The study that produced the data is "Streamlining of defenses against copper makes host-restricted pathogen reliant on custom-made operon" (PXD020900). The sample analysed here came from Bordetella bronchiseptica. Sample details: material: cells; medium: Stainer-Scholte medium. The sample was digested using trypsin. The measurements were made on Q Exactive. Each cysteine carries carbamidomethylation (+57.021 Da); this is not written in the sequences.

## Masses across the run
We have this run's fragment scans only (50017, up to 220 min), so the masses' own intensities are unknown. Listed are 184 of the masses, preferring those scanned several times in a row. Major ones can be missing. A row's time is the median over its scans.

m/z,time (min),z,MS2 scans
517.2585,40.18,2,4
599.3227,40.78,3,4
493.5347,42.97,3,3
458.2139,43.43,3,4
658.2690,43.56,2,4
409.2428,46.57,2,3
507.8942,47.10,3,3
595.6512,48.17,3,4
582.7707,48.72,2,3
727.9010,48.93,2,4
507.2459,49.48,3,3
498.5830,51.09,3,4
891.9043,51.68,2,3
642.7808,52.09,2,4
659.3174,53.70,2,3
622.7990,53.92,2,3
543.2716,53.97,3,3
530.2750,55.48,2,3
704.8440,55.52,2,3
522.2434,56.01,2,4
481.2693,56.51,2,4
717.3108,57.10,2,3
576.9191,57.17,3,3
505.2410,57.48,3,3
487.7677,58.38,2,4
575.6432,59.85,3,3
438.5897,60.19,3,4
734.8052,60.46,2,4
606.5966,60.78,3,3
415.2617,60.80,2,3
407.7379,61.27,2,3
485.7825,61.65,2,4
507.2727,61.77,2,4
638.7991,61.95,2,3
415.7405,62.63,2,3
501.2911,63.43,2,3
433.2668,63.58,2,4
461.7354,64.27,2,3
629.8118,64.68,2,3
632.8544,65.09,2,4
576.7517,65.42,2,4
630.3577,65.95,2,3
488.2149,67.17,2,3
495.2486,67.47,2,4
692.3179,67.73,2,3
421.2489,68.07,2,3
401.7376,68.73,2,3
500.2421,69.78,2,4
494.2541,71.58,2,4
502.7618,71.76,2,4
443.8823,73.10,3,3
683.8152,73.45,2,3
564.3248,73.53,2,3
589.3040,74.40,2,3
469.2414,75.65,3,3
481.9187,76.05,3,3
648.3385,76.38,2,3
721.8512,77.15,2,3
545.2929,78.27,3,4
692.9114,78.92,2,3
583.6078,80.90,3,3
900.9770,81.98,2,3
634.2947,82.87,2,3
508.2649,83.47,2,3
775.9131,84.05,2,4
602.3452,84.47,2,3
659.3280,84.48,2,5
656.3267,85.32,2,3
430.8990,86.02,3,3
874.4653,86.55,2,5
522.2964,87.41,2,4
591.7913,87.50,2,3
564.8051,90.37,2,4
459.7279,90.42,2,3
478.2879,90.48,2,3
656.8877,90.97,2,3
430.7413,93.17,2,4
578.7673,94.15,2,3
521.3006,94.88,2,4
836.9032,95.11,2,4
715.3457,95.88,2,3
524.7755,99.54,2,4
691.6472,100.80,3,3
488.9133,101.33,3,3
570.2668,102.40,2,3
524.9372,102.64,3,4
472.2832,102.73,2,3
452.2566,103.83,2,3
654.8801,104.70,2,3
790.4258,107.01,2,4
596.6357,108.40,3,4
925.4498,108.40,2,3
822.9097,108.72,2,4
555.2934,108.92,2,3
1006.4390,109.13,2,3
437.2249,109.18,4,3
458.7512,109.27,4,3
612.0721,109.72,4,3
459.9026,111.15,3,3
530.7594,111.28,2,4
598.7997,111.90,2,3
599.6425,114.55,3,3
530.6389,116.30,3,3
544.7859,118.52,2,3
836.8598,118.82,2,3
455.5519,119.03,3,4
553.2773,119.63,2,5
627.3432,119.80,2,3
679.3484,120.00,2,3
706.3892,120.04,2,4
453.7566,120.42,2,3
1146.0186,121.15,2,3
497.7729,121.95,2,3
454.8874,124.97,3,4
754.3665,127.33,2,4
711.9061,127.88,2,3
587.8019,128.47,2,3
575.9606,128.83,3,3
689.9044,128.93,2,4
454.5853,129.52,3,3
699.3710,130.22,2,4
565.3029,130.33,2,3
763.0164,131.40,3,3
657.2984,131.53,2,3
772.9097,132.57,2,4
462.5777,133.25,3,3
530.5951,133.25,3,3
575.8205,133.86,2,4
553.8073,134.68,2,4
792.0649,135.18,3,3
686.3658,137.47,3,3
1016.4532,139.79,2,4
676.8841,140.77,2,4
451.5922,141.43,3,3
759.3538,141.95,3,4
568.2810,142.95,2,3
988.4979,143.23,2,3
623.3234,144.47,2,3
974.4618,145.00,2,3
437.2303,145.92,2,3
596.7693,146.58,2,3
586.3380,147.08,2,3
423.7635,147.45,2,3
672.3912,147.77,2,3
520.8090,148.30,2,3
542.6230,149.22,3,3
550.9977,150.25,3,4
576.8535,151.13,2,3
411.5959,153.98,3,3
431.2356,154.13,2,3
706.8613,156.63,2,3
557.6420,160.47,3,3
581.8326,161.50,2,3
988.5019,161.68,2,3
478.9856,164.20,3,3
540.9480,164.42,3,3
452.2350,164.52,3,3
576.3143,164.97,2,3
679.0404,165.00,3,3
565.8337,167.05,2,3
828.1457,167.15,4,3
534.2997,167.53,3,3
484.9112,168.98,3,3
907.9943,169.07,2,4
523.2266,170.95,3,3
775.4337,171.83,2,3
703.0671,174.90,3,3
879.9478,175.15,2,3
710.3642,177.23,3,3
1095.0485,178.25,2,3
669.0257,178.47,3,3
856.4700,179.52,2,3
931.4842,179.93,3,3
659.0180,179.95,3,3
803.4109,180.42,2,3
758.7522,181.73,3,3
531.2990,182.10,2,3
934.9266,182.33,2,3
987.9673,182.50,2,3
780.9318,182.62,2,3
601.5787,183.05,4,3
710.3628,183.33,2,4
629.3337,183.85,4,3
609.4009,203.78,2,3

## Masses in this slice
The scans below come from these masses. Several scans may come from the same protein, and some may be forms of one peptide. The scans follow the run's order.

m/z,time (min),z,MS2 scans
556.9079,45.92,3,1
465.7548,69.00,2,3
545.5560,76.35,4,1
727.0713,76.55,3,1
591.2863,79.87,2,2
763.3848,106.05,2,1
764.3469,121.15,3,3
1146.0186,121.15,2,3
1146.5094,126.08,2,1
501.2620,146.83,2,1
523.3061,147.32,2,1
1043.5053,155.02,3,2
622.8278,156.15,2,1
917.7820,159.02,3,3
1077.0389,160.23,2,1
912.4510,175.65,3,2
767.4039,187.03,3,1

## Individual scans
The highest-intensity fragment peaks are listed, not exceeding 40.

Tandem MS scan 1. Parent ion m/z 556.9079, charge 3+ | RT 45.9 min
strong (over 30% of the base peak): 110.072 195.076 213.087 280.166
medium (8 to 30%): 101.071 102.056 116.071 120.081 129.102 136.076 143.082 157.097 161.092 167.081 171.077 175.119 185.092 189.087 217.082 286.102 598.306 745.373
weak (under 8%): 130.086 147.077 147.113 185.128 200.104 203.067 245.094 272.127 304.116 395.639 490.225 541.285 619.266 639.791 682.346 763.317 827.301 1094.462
Fragment annotation: nothing assigned
Ranked matches: unassigned

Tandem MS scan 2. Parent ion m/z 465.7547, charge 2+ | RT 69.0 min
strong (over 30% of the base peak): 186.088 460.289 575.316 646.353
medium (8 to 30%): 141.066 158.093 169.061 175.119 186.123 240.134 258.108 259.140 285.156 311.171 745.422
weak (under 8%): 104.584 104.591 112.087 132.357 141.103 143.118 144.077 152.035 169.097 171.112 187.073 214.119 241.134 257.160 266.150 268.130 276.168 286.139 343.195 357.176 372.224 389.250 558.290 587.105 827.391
Fragment annotation: 175.119 -> y1 +R, 276.168 -> y2 +T, 389.250 -> y3 +I, 460.289 -> y4 +A, 575.316 -> y5 +D, 646.353 -> y6 +A, 745.422 -> y7 +V, 186.088 -> b2 +AN, 285.156 -> b3 +V, 259.140 -> y2-NH3, 372.224 -> y3-NH3, 558.290 -> y5-NH3, 169.061 -> b2-NH3, 268.130 -> b3-NH3, 158.093 -> a2, 257.160 -> a3, 143.118 -> internal VA-CO, 171.112 -> internal VA, 186.123 -> internal NV-CO, 187.073 -> internal AD, 214.119 -> internal NV, 258.108 -> internal ADA, 286.139 -> internal VAD, 357.176 -> internal VADA, 112.087 -> immonium R-NH3
Ranked matches:
1. ANVADAITR (prob. 0.99)
Protein: Protein-export protein SecB (secB, Q7WQN5)

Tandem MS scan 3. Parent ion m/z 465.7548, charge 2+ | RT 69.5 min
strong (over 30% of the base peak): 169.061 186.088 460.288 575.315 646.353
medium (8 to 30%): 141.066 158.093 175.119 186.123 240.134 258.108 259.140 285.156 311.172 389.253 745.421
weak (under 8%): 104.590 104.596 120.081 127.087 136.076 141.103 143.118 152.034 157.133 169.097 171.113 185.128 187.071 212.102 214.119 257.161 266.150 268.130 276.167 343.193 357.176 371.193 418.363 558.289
Same precursor as scan 2. Recurring here: scan 2's b3, y1, y2, y3, y4, y5, y6 and y7.
Fragment annotation: 175.119 -> y1 +R, 276.167 -> y2 +T, 389.253 -> y3 +I, 460.288 -> y4 +A, 575.315 -> y5 +D, 646.353 -> y6 +A, 745.421 -> y7 +V, 186.088 -> b2 +AN, 285.156 -> b3 +V, 259.140 -> y2-NH3, 558.289 -> y5-NH3, 169.061 -> b2-NH3, 268.130 -> b3-NH3, 158.093 -> a2, 257.161 -> a3, 143.118 -> internal VA-CO, 157.133 -> internal AI-CO, 171.113 -> internal VA, 185.128 -> internal AI, 186.123 -> internal NV-CO, 187.071 -> internal AD, 214.119 -> internal NV, 258.108 -> internal ADA, 357.176 -> internal VADA, 371.193 -> internal ADAI
Ranked matches:
1. ANVADAITR (prob. 0.99)
Protein: Protein-export protein SecB (secB, Q7WQN5)

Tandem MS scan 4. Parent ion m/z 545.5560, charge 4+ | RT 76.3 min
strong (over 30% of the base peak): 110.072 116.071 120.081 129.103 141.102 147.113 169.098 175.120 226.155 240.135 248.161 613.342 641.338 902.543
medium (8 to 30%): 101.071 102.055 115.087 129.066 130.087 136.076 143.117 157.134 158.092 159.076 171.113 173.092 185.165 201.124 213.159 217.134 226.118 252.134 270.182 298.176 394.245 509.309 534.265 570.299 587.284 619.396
Fragment annotation: 116.071 -> y1 +P, 171.113 -> y3++ +PK, 509.309 -> y5 +PA, 902.543 -> y9, 570.299 -> b6, 641.338 -> b7 +A, 226.155 -> y2-H2O, 394.245 -> y4-H2O, 613.342 -> a7
Ranked matches:
1. IRGDAGAPATGAPAAPAPKPAPKP (prob. 0.90)
Protein: Lipoprotein (BB0305, A0A0H3LP27)

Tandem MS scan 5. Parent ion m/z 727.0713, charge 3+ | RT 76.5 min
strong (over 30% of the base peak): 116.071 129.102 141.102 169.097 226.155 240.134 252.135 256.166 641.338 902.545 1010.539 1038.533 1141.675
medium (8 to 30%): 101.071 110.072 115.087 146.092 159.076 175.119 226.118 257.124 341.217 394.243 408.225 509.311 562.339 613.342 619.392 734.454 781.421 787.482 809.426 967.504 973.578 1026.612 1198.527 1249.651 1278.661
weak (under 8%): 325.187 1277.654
The same neutral mass as scan 4, in a different charge state and at about the same time. Recurring here: that scan's b7, y1, y5 and y9.
Fragment annotation: 116.071 -> y1 +P, 341.217 -> y3 +PK, 509.311 -> y5 +PA, 734.454 -> y7 +PK, 902.545 -> y9 +PA, 973.578 -> y10 +A, 1141.675 -> y12 +PA, 641.338 -> b7, 809.426 -> b9 +PA, 967.504 -> b11 +TG, 1038.533 -> b12 +A, 1277.654 -> b15 +PAA, 226.155 -> y2-H2O, 394.243 -> y4-H2O, 613.342 -> a7, 1010.539 -> a12, 226.118 -> internal GAP, 240.134 -> internal APA, 408.225 -> internal PAAPA, 562.339 -> internal PAPKPA, 619.392 -> internal PKPAPK, 1278.661 -> b15 iso1
Ranked matches:
1. IRGDAGAPATGAPAAPAPKPAPKP (prob. 0.90)
Protein: Lipoprotein (BB0305, A0A0H3LP27)

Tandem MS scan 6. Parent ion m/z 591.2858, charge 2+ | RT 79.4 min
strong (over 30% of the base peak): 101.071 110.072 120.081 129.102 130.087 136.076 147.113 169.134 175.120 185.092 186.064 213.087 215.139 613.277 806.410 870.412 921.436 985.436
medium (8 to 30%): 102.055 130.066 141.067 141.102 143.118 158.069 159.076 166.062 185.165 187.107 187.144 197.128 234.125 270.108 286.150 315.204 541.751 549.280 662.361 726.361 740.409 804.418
Fragment annotation: 175.120 -> y1 +R, 613.277 -> y4 +YM[Oxidation]Q, 726.361 -> y5 +L, 870.412 -> y7 +GS, 985.436 -> y8 +D, 541.751 -> y9++ +P, 197.128 -> b2 +VP, 286.150 -> y2-NH3, 549.280 -> y4-CH4SO, 662.361 -> y5-CH4SO, 921.436 -> y8-CH4SO, 169.134 -> a2, 270.108 -> internal PDG, 101.071 -> immonium Q, 136.076 -> immonium Y
Ranked matches:
1. VPDGSLYM[Oxidation]QR (prob. 0.99)
Protein: Lipoprotein (BB0305, A0A0H3LP27)

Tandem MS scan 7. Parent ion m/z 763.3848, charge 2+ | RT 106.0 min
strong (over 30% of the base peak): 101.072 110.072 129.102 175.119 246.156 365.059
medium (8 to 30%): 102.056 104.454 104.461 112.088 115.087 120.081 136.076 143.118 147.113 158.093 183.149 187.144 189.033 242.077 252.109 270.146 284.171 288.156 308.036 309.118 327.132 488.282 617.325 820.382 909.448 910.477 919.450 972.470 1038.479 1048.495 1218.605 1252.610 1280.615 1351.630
Fragment annotation: 175.119 -> y1 +R, 246.156 -> y2 +A, 488.282 -> y4 +LE, 617.325 -> y5 +E, 327.132 -> b3 +[Gln->pyro-Glu]-QSQ, 909.448 -> b8, 1038.479 -> b9 +E, 1280.615 -> b11 +LE, 158.093 -> y1-NH3, 972.470 -> y8-NH3, 309.118 -> b3-H2O, 1252.610 -> a11, 101.072 -> immonium Q, 102.056 -> immonium E, 112.088 -> immonium R-NH3
Ranked matches:
1. [Gln->pyro-Glu]-QSQPITRDELEAR (prob. 0.90)
Protein: Pyridoxine/pyridoxamine 5'-phosphate oxidase (pdxH, Q7WG77)

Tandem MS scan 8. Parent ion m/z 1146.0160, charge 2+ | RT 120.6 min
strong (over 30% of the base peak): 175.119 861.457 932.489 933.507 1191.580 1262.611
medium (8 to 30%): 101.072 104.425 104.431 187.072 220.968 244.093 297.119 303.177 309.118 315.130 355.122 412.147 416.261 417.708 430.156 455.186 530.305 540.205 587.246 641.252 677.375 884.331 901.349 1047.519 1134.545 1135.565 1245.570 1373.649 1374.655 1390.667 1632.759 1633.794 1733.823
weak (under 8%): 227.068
Fragment annotation: 175.119 -> y1 +R, 303.177 -> y2 +Q, 416.261 -> y3 +L, 530.305 -> y4 +N, 677.375 -> y5 +F, 861.457 -> y7 +PS, 932.489 -> y8 +A, 1047.519 -> y9 +D, 1134.545 -> y10 +S, 1191.580 -> y11 +G, 1262.611 -> y12 +A, 1390.667 -> y13 +Q, 1632.759 -> y15 +NQ, 1733.823 -> y16 +T, 187.072 -> b2 +AD, 315.130 -> b3 +Q, 430.156 -> b4 +D, 1245.570 -> y12-NH3, 1373.649 -> y13-NH3, 297.119 -> b3-H2O, 412.147 -> b4-H2O, 540.205 -> b5-H2O, 641.252 -> b6-H2O, 884.331 -> b8-NH3, 244.093 -> internal DQ, 101.072 -> immonium Q, 1374.655 -> y13-NH3 iso1
Ranked matches:
1. ADQDQTNQQAGSDAPSFNLQR (prob. 0.99)
Protein: Protein-export protein SecB (secB, Q7WQN5)

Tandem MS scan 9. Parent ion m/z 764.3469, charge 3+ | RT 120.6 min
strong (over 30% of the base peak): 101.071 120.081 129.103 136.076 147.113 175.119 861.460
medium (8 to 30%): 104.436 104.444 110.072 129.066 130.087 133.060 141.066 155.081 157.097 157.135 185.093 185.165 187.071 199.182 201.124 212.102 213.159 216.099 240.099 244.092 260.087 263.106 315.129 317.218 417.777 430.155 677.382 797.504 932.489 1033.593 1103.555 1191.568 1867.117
Same neutral mass as scan 8, at another charge and at about the same time. The peaks in common include that scan's b2, b3, b4, y1, y5, y7, y8 and y11.
Fragment annotation: 175.119 -> y1 +R, 677.382 -> y5, 861.460 -> y7 +PS, 932.489 -> y8 +A, 1191.568 -> y11 +GSD, 187.071 -> b2 +AD, 315.129 -> b3 +Q, 430.155 -> b4 +D, 216.099 -> internal AGS, 260.087 -> internal GSD, 101.071 -> immonium Q, 120.081 -> immonium F
Ranked matches:
1. ADQDQTNQQAGSDAPSFNLQR (prob. 0.90)
Protein: Protein-export protein SecB (secB, Q7WQN5)

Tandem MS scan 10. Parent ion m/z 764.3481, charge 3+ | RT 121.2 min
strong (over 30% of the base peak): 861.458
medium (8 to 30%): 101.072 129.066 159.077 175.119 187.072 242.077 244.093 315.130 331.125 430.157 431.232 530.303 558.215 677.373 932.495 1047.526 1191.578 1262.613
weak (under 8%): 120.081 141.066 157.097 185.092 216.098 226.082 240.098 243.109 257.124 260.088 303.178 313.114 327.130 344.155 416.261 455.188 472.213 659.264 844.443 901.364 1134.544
Same precursor as scan 9. The peaks in common include scan 9's b2, b3, b4, y1, y5, y7, y8 and y11.
Fragment annotation: 175.119 -> y1 +R, 303.178 -> y2 +Q, 416.261 -> y3 +L, 530.303 -> y4 +N, 677.373 -> y5 +F, 861.458 -> y7 +PS, 431.232 -> y7++, 932.495 -> y8 +A, 1047.526 -> y9 +D, 1134.544 -> y10 +S, 1191.578 -> y11 +G, 1262.613 -> y12 +A, 187.072 -> b2 +AD, 315.130 -> b3 +Q, 430.157 -> b4 +D, 558.215 -> b5 +Q, 659.264 -> b6 +T, 901.364 -> b8 +NQ, 159.077 -> a2, 129.066 -> internal AG, 157.097 -> internal PS-CO, 185.092 -> internal PS, 216.098 -> internal TN, 242.077 -> internal GSD-H2O, 243.109 -> internal NQ, 244.093 -> internal DQ, 257.124 -> internal QQ, 260.088 -> internal GSD, 331.125 -> internal AGSD, 344.155 -> internal QTN, 472.213 -> internal QTNQ, 101.072 -> immonium Q, 120.081 -> immonium F
Ranked matches:
1. ADQDQTNQQAGSDAPSFNLQR (prob. 0.99)
Protein: Protein-export protein SecB (secB, Q7WQN5)

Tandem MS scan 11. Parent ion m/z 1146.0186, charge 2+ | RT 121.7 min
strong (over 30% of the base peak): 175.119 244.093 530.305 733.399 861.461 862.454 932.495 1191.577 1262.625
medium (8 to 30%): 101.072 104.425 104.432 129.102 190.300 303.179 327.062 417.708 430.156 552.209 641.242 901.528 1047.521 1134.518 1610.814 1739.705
The same neutral mass as scan 10, at another charge. The peaks in common include that scan's y1, y2, y4, y7, y8, y9, y11 and y12.
Fragment annotation: 175.119 -> y1 +R, 303.179 -> y2 +Q, 530.305 -> y4 +NL, 861.461 -> y7 +PSF, 932.495 -> y8 +A, 1047.521 -> y9 +D, 1191.577 -> y11 +GS, 1262.625 -> y12 +A, 430.156 -> b4, 244.093 -> internal DQ, 101.072 -> immonium Q
Ranked matches:
1. ADQDQTNQQAGSDAPSFNLQR (prob. 0.90)
Protein: Protein-export protein SecB (secB, Q7WQN5)

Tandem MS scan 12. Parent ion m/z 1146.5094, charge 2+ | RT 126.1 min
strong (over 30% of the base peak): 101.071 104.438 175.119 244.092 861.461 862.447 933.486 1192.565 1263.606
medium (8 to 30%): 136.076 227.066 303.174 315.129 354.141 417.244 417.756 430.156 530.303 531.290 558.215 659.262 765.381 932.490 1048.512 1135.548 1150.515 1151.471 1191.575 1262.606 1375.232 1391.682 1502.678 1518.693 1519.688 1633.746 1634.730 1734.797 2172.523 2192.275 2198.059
Compared with scan 11, the neutral mass is about 0.98 Da heavier. Recurring here: scan 11's b4 and y1. Moved by the same mass: scan 11's y4 to 531.290, y7 to 862.447, y8 to 933.486, y9 to 1048.512, y11 to 1192.565.
Fragment annotation: 175.119 -> y1 +R, 417.244 -> y3 +LQ[Deamidated], 531.290 -> y4 +N, 765.381 -> y6 +SF, 862.447 -> y7 +P, 933.486 -> y8 +A, 1048.512 -> y9 +D, 1135.548 -> y10 +S, 1192.565 -> y11 +G, 1263.606 -> y12 +A, 1391.682 -> y13 +Q, 1519.688 -> y14 +Q, 1633.746 -> y15 +N, 1734.797 -> y16 +T, 315.129 -> b3 +ADQ, 430.156 -> b4 +D, 558.215 -> b5 +Q, 659.262 -> b6 +T, 1502.678 -> y14-NH3, 244.092 -> internal DQ, 101.071 -> immonium Q
Ranked matches:
1. ADQDQTNQQAGSDAPSFNLQ[Deamidated]R (prob. 0.80)
2. ADQDQTNQQAGSDAPSFN[Deamidated]LQR (prob. 0.10)
Localization is not certain.
Protein: Protein-export protein SecB (secB, Q7WQN5)

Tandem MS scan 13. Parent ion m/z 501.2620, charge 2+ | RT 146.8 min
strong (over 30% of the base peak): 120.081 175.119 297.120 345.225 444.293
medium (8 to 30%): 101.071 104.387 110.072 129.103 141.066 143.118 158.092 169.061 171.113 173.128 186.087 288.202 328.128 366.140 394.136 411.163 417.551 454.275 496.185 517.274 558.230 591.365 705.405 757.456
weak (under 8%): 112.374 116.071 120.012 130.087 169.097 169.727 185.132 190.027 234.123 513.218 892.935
Fragment annotation: 175.119 -> y1 +R, 288.202 -> y2 +L, 345.225 -> y3 +G, 444.293 -> y4 +V, 591.365 -> y5 +F, 705.405 -> y6 +N, 169.061 -> b2 +[Gln->pyro-Glu]-QG, 297.120 -> b3 +Q, 411.163 -> b4 +N, 558.230 -> b5 +F, 158.092 -> y1-NH3, 394.136 -> b4-NH3, 141.066 -> a2, 143.118 -> internal GL-CO, 171.113 -> internal GL, 186.087 -> internal GQ, 101.071 -> immonium Q, 120.081 -> immonium F
Ranked matches:
1. [Gln->pyro-Glu]-QGQNFVGLR (prob. 0.99)
Protein: Lipoprotein (BB0305, A0A0H3LP27)

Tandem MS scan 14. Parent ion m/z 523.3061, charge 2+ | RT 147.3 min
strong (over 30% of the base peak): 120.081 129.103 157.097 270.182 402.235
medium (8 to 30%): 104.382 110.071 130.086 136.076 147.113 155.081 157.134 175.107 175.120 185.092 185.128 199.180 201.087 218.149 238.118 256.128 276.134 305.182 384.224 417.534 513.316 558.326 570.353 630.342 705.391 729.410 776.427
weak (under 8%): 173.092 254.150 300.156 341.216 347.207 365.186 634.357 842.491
Fragment annotation: 147.113 -> y1 +K, 218.149 -> y2 +A, 305.182 -> y3 +S, 402.235 -> y4 +P, 558.326 -> y6 +GV, 705.391 -> y7 +F, 776.427 -> y8 +A, 157.097 -> b2 +GV, 270.182 -> b3 +L, 341.216 -> b4 +A, 130.086 -> y1-NH3, 384.224 -> y4-H2O, 129.103 -> a2, 157.134 -> internal LA-CO, 185.092 -> internal PS, 185.128 -> internal LA, 238.118 -> internal PSA-H2O, 254.150 -> internal GVP, 256.128 -> internal PSA, 276.134 -> internal AFG, 120.081 -> immonium F
Ranked matches:
1. GVLAFGVPSAK (prob. 0.99)
Protein: Lipoprotein (BB0305, A0A0H3LP27)

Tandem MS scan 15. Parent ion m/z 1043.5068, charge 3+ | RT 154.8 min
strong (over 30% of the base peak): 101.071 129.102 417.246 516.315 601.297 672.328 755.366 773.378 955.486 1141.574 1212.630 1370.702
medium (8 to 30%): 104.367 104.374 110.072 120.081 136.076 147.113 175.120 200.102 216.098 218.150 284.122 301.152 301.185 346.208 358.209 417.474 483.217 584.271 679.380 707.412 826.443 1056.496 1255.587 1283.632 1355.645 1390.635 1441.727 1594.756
Fragment annotation: 147.113 -> y1 +K, 218.150 -> y2 +A, 346.208 -> y3 +Q, 417.246 -> y4 +A, 516.315 -> y5 +V, 679.380 -> y6 +Y, 826.443 -> y7 +F, 955.486 -> y8 +E, 1141.574 -> y10 +SV, 1212.630 -> y11 +A, 1370.702 -> y13 +SA, 1441.727 -> y14 +A, 601.297 -> b6, 301.152 -> b6++, 672.328 -> b7 +A, 773.378 -> b8 +T, 1056.496 -> b11 +PAD, 1255.587 -> b13 +QA, 1355.645 -> b27++, 129.102 -> y1-H2O, 584.271 -> b6-NH3, 755.366 -> b8-H2O, 200.102 -> internal QA, 216.098 -> internal SQ, 284.122 -> internal PAD, 483.217 -> internal PADQA, 101.071 -> immonium Q, 120.081 -> immonium F, 136.076 -> immonium Y
Ranked matches:
1. KTDGQAATPADQASSQQASAASVEFYVAQAK via the M+2 peak (prob. 0.98)
Protein: Lipoprotein (BB0305, A0A0H3LP27)

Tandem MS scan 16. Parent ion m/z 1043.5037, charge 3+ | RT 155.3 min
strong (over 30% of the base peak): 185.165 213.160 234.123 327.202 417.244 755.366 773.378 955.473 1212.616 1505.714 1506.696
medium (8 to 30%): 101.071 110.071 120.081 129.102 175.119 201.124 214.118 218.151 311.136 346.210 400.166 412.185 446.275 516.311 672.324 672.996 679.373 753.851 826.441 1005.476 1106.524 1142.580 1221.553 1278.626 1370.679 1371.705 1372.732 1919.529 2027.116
Fragment annotation: 218.151 -> y2 +AK, 346.210 -> y3 +Q, 417.244 -> y4 +A, 516.311 -> y5 +V, 679.373 -> y6 +Y, 826.441 -> y7 +F, 955.473 -> y8 +E, 1212.616 -> y11 +ASV, 1370.679 -> y13 +SA, 672.324 -> b7, 773.378 -> b8 +T, 129.102 -> y1-H2O, 201.124 -> y2-NH3, 755.366 -> b8-H2O, 101.071 -> immonium Q, 120.081 -> immonium F
Ranked matches:
1. KTDGQAATPADQASSQQASAASVEFYVAQAK via the M+2 peak (prob. 0.75)
2. KTDGQAATPADQASSQQ[Deamidated]ASAASVEFYVAQAK via the M+1 peak (prob. 0.05)
The extra dalton could be deamidation or an isotope peak.
Protein: Lipoprotein (BB0305, A0A0H3LP27), if the peptide is right

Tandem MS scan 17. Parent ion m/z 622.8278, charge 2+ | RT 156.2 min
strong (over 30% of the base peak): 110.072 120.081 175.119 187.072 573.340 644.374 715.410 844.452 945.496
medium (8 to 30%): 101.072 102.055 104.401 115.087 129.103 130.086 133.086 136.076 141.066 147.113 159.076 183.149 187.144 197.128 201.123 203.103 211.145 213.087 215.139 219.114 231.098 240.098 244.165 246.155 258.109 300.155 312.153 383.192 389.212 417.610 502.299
Fragment annotation: 175.119 -> y1 +R, 389.212 -> y3 +VD, 502.299 -> y4 +L, 573.340 -> y5 +A, 644.374 -> y6 +A, 715.410 -> y7 +A, 844.452 -> y8 +E, 945.496 -> y9 +T, 187.072 -> b2 +AD, 300.155 -> b3 +L, 383.192 -> b4-H2O, 159.076 -> a2, 187.144 -> internal LT-CO, 197.128 -> internal LT-H2O, 203.103 -> internal TE-CO, 213.087 -> internal TE-H2O, 215.139 -> internal LT, 231.098 -> internal TE, 102.055 -> immonium E
Ranked matches:
1. ADLTEAAALVDR (prob. 0.99)
Protein: Lipoprotein (BB0305, A0A0H3LP27)

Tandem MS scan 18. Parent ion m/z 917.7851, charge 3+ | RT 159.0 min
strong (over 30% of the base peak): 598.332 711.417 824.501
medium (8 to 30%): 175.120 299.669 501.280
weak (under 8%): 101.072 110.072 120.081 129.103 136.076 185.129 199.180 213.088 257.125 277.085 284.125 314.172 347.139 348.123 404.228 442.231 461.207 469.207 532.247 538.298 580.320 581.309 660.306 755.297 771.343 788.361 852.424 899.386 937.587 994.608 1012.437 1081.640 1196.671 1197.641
Fragment annotation: 175.120 -> y1 +R, 404.228 -> y4 +GAT, 501.280 -> y5 +P, 598.332 -> y6 +P, 299.669 -> y6++, 711.417 -> y7 +L, 824.501 -> y8 +I, 937.587 -> y9 +I, 994.608 -> y10 +G, 1081.640 -> y11 +S, 1196.671 -> y12 +D, 185.129 -> b2 +LA, 314.172 -> b3 +E, 461.207 -> b4 +M[Oxidation], 532.247 -> b5 +A, 660.306 -> b6 +Q, 788.361 -> b7 +Q, 580.320 -> y6-H2O, 581.309 -> y6-NH3, 771.343 -> b7-NH3, 852.424 -> b8-CH4SO, 213.088 -> internal PD, 257.125 -> internal QQ, 277.085 -> internal EM[Oxidation], 284.125 -> internal PDA, 347.139 -> internal M[Oxidation]AQ, 348.123 -> internal AEM[Oxidation], 469.207 -> internal QQPD, 101.072 -> immonium Q
Ranked matches:
1. LAEM[Oxidation]AQQQPDAANGNDSGIILPPGATR (prob. 0.99)
Protein: Protein-export protein SecB (secB, Q7WQN5)

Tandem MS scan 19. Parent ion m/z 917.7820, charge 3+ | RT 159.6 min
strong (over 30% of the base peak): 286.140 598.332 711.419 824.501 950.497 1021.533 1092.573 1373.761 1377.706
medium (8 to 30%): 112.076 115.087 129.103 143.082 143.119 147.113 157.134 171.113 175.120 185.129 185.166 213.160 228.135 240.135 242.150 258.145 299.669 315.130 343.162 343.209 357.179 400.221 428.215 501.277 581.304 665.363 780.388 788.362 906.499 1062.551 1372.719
The same precursor as scan 18. The peaks in common include that scan's b2, b7, y1, y5, y6, y6++, y7 and y8.
Fragment annotation: 175.120 -> y1 +R, 501.277 -> y5, 598.332 -> y6 +P, 299.669 -> y6++, 711.419 -> y7 +L, 824.501 -> y8 +I, 185.129 -> b2 +LA, 788.362 -> b7, 581.304 -> y6-NH3, 157.134 -> a2, 240.135 -> internal SGI-H2O, 258.145 -> internal SGI
Ranked matches:
1. LAEM[Oxidation]AQQQPDAANGNDSGIILPPGATR (prob. 0.90)
Protein: Protein-export protein SecB (secB, Q7WQN5)

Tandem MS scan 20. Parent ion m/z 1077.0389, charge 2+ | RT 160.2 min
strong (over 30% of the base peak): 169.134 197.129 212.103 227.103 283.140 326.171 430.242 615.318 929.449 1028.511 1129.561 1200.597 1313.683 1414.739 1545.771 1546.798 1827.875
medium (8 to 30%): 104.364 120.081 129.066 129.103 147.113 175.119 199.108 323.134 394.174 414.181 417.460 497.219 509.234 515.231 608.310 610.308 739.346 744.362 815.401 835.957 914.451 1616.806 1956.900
Fragment annotation: 175.119 -> y1 +R, 430.242 -> y4 +PSA, 615.318 -> y6 +GQ, 744.362 -> y7 +E, 815.401 -> y8 +A, 929.449 -> y9 +N, 1028.511 -> y10 +V, 1129.561 -> y11 +T, 1200.597 -> y12 +A, 1313.683 -> y13 +L, 1414.739 -> y14 +T, 1545.771 -> y15 +M, 1616.806 -> y16 +A, 914.451 -> y18++ +PN, 197.129 -> b2 +VP, 326.171 -> b3 +E, 608.310 -> b6 +PNA, 739.346 -> b7 +M, 169.134 -> a2, 199.108 -> internal PE-CO, 212.103 -> internal PN, 227.103 -> internal PE, 283.140 -> internal PNA, 414.181 -> internal PNAM, 509.234 -> internal PEPNA, 515.231 -> internal PNAMT
Ranked matches:
1. VPEPNAMTLATVNAEGQPSAR (prob. 0.99)
Protein: Pyridoxine/pyridoxamine 5'-phosphate oxidase (pdxH, Q7WG77)

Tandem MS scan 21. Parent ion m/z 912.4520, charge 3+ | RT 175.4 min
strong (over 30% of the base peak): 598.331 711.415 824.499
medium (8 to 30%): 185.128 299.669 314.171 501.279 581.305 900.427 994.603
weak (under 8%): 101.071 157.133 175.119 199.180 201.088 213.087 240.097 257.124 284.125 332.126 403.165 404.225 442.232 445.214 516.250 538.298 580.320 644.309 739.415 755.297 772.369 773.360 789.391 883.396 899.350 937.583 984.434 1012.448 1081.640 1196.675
Relative to scan 19, this peptide measures about 15.99 Da lighter. Recurring here: scan 19's b2, y1, y5, y6, y6++, y7 and y8. Moved by the same mass: that scan's b7 to 772.369.
Fragment annotation: 175.119 -> y1 +R, 404.225 -> y4 +GAT, 501.279 -> y5 +P, 598.331 -> y6 +P, 299.669 -> y6++, 711.415 -> y7 +L, 824.499 -> y8 +I, 937.583 -> y9 +I, 994.603 -> y10 +G, 1081.640 -> y11 +S, 1196.675 -> y12 +D, 185.128 -> b2 +LA, 314.171 -> b3 +E, 445.214 -> b4 +M, 516.250 -> b5 +A, 644.309 -> b6 +Q, 772.369 -> b7 +Q, 900.427 -> b8 +Q, 580.320 -> y6-H2O, 581.305 -> y6-NH3, 883.396 -> b8-NH3, 157.133 -> a2, 201.088 -> internal AE, 213.087 -> internal PD, 257.124 -> internal QQ, 284.125 -> internal PDA, 332.126 -> internal AEM, 403.165 -> internal AEMA, 101.071 -> immonium Q
Ranked matches:
1. LAEMAQQQPDAANGNDSGIILPPGATR (prob. 0.99)
Protein: Protein-export protein SecB (secB, Q7WQN5)

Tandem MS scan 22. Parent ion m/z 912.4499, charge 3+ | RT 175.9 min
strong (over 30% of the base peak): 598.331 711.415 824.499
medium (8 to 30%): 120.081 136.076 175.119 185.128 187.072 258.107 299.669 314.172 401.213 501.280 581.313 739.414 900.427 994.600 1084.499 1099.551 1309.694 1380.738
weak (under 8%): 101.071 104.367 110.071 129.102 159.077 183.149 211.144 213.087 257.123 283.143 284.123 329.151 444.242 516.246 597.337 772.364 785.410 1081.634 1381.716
The same precursor as scan 21. Shared peaks include that scan's y1, y5, y6, y6++, y7, y8, y10 and y11.
Fragment annotation: 175.119 -> y1 +R, 501.280 -> y5, 598.331 -> y6 +P, 299.669 -> y6++, 711.415 -> y7 +L, 824.499 -> y8 +I, 994.600 -> y10 +GI, 1081.634 -> y11 +S, 185.128 -> b2 +LA, 314.172 -> b3 +E, 516.246 -> b5 +MA, 772.364 -> b7 +QQ, 900.427 -> b8 +Q, 581.313 -> y6-NH3, 159.077 -> internal DA-CO, 183.149 -> internal LP-CO, 187.072 -> internal DA, 211.144 -> internal LP, 213.087 -> internal PD, 257.123 -> internal QQ, 258.107 -> internal DAA, 284.123 -> internal PDA, 101.071 -> immonium Q
Ranked matches:
1. LAEMAQQQPDAANGNDSGIILPPGATR (prob. 0.90)
Protein: Protein-export protein SecB (secB, Q7WQN5)

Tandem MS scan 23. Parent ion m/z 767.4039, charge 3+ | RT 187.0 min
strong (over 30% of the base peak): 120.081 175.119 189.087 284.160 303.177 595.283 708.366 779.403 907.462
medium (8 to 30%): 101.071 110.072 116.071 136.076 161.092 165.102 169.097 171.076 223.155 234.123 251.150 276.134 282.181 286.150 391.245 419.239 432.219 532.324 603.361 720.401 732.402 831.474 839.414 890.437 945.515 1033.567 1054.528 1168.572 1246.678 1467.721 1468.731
Fragment annotation: 175.119 -> y1 +R, 303.177 -> y2 +Q, 432.219 -> y3 +E, 595.283 -> y4 +Y, 708.366 -> y5 +L, 779.403 -> y6 +A, 907.462 -> y7 +Q, 1054.528 -> y8 +F, 1168.572 -> y9 +N, 1467.721 -> y12 +AEV, 189.087 -> b2 +TS, 720.401 -> b7, 1033.567 -> b10 +LAE, 1246.678 -> b12 +VN, 286.150 -> y2-NH3, 890.437 -> y7-NH3, 171.076 -> b2-H2O, 284.160 -> b3-H2O, 161.092 -> a2, 169.097 -> internal PA, 223.155 -> internal LH-CO, 251.150 -> internal LH, 276.134 -> internal FQ, 282.181 -> internal LPA, 419.239 -> internal PALH, 532.324 -> internal PALHL, 603.361 -> internal PALHLA, 101.071 -> immonium Q, 110.072 -> immonium H, 120.081 -> immonium F, 136.076 -> immonium Y, 1468.731 -> y12 iso1
Ranked matches:
1. TSLPALHLAEVNFQALYEQR (prob. 0.99)
Protein: Protein-export protein SecB (secB, Q7WQN5)

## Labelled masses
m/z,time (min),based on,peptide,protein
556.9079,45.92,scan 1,unlabelled,-
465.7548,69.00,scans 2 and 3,ANVADAITR,secB
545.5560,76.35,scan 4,IRGDAGAPATGAPAAPAPKPAPKP,Lipoprotein (A0A0H3LP27)
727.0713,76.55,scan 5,IRGDAGAPATGAPAAPAPKPAPKP,Lipoprotein (A0A0H3LP27)
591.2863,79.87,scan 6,VPDGSLYM[Oxidation]QR,Lipoprotein (A0A0H3LP27)
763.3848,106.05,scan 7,[Gln->pyro-Glu]-QSQPITRDELEAR,pdxH
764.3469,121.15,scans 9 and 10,ADQDQTNQQAGSDAPSFNLQR,secB
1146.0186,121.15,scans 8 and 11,ADQDQTNQQAGSDAPSFNLQR,secB
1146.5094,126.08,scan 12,ADQDQTNQQAGSDAPSFNLQ[Deamidated]R (site uncertain),secB
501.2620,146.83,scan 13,[Gln->pyro-Glu]-QGQNFVGLR,Lipoprotein (A0A0H3LP27)
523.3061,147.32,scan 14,GVLAFGVPSAK,Lipoprotein (A0A0H3LP27)
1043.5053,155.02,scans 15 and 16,KTDGQAATPADQASSQQASAASVEFYVAQAK via the M+2 peak,Lipoprotein (A0A0H3LP27)
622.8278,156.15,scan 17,ADLTEAAALVDR,Lipoprotein (A0A0H3LP27)
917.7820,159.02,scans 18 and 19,LAEM[Oxidation]AQQQPDAANGNDSGIILPPGATR,secB
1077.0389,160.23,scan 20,VPEPNAMTLATVNAEGQPSAR,pdxH
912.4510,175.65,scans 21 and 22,LAEMAQQQPDAANGNDSGIILPPGATR,secB
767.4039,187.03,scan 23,TSLPALHLAEVNFQALYEQR,secB

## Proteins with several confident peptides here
- Scans 2, 3, 8, 9, 10, 11, 12, 18, 19, 21, 22 and 23: 4 peptides of Protein-export protein SecB (secB, Q7WQN5). These scans cover residues 2-22 and 119-174 of its 175 residues.
- Scans 4, 5, 6, 13, 14, 15 and 17: 6 peptides of Lipoprotein (BB0305, A0A0H3LP27). These scans cover residues 28-58, 68-77, 84-104, 146-156 and 165-188 of its 188 residues. Scan 16 may belong here too.
- Scans 7 and 20: 2 peptides of Pyridoxine/pyridoxamine 5'-phosphate oxidase (pdxH, Q7WG77). These scans cover residues 40-60 and 139-151 of its 210 residues.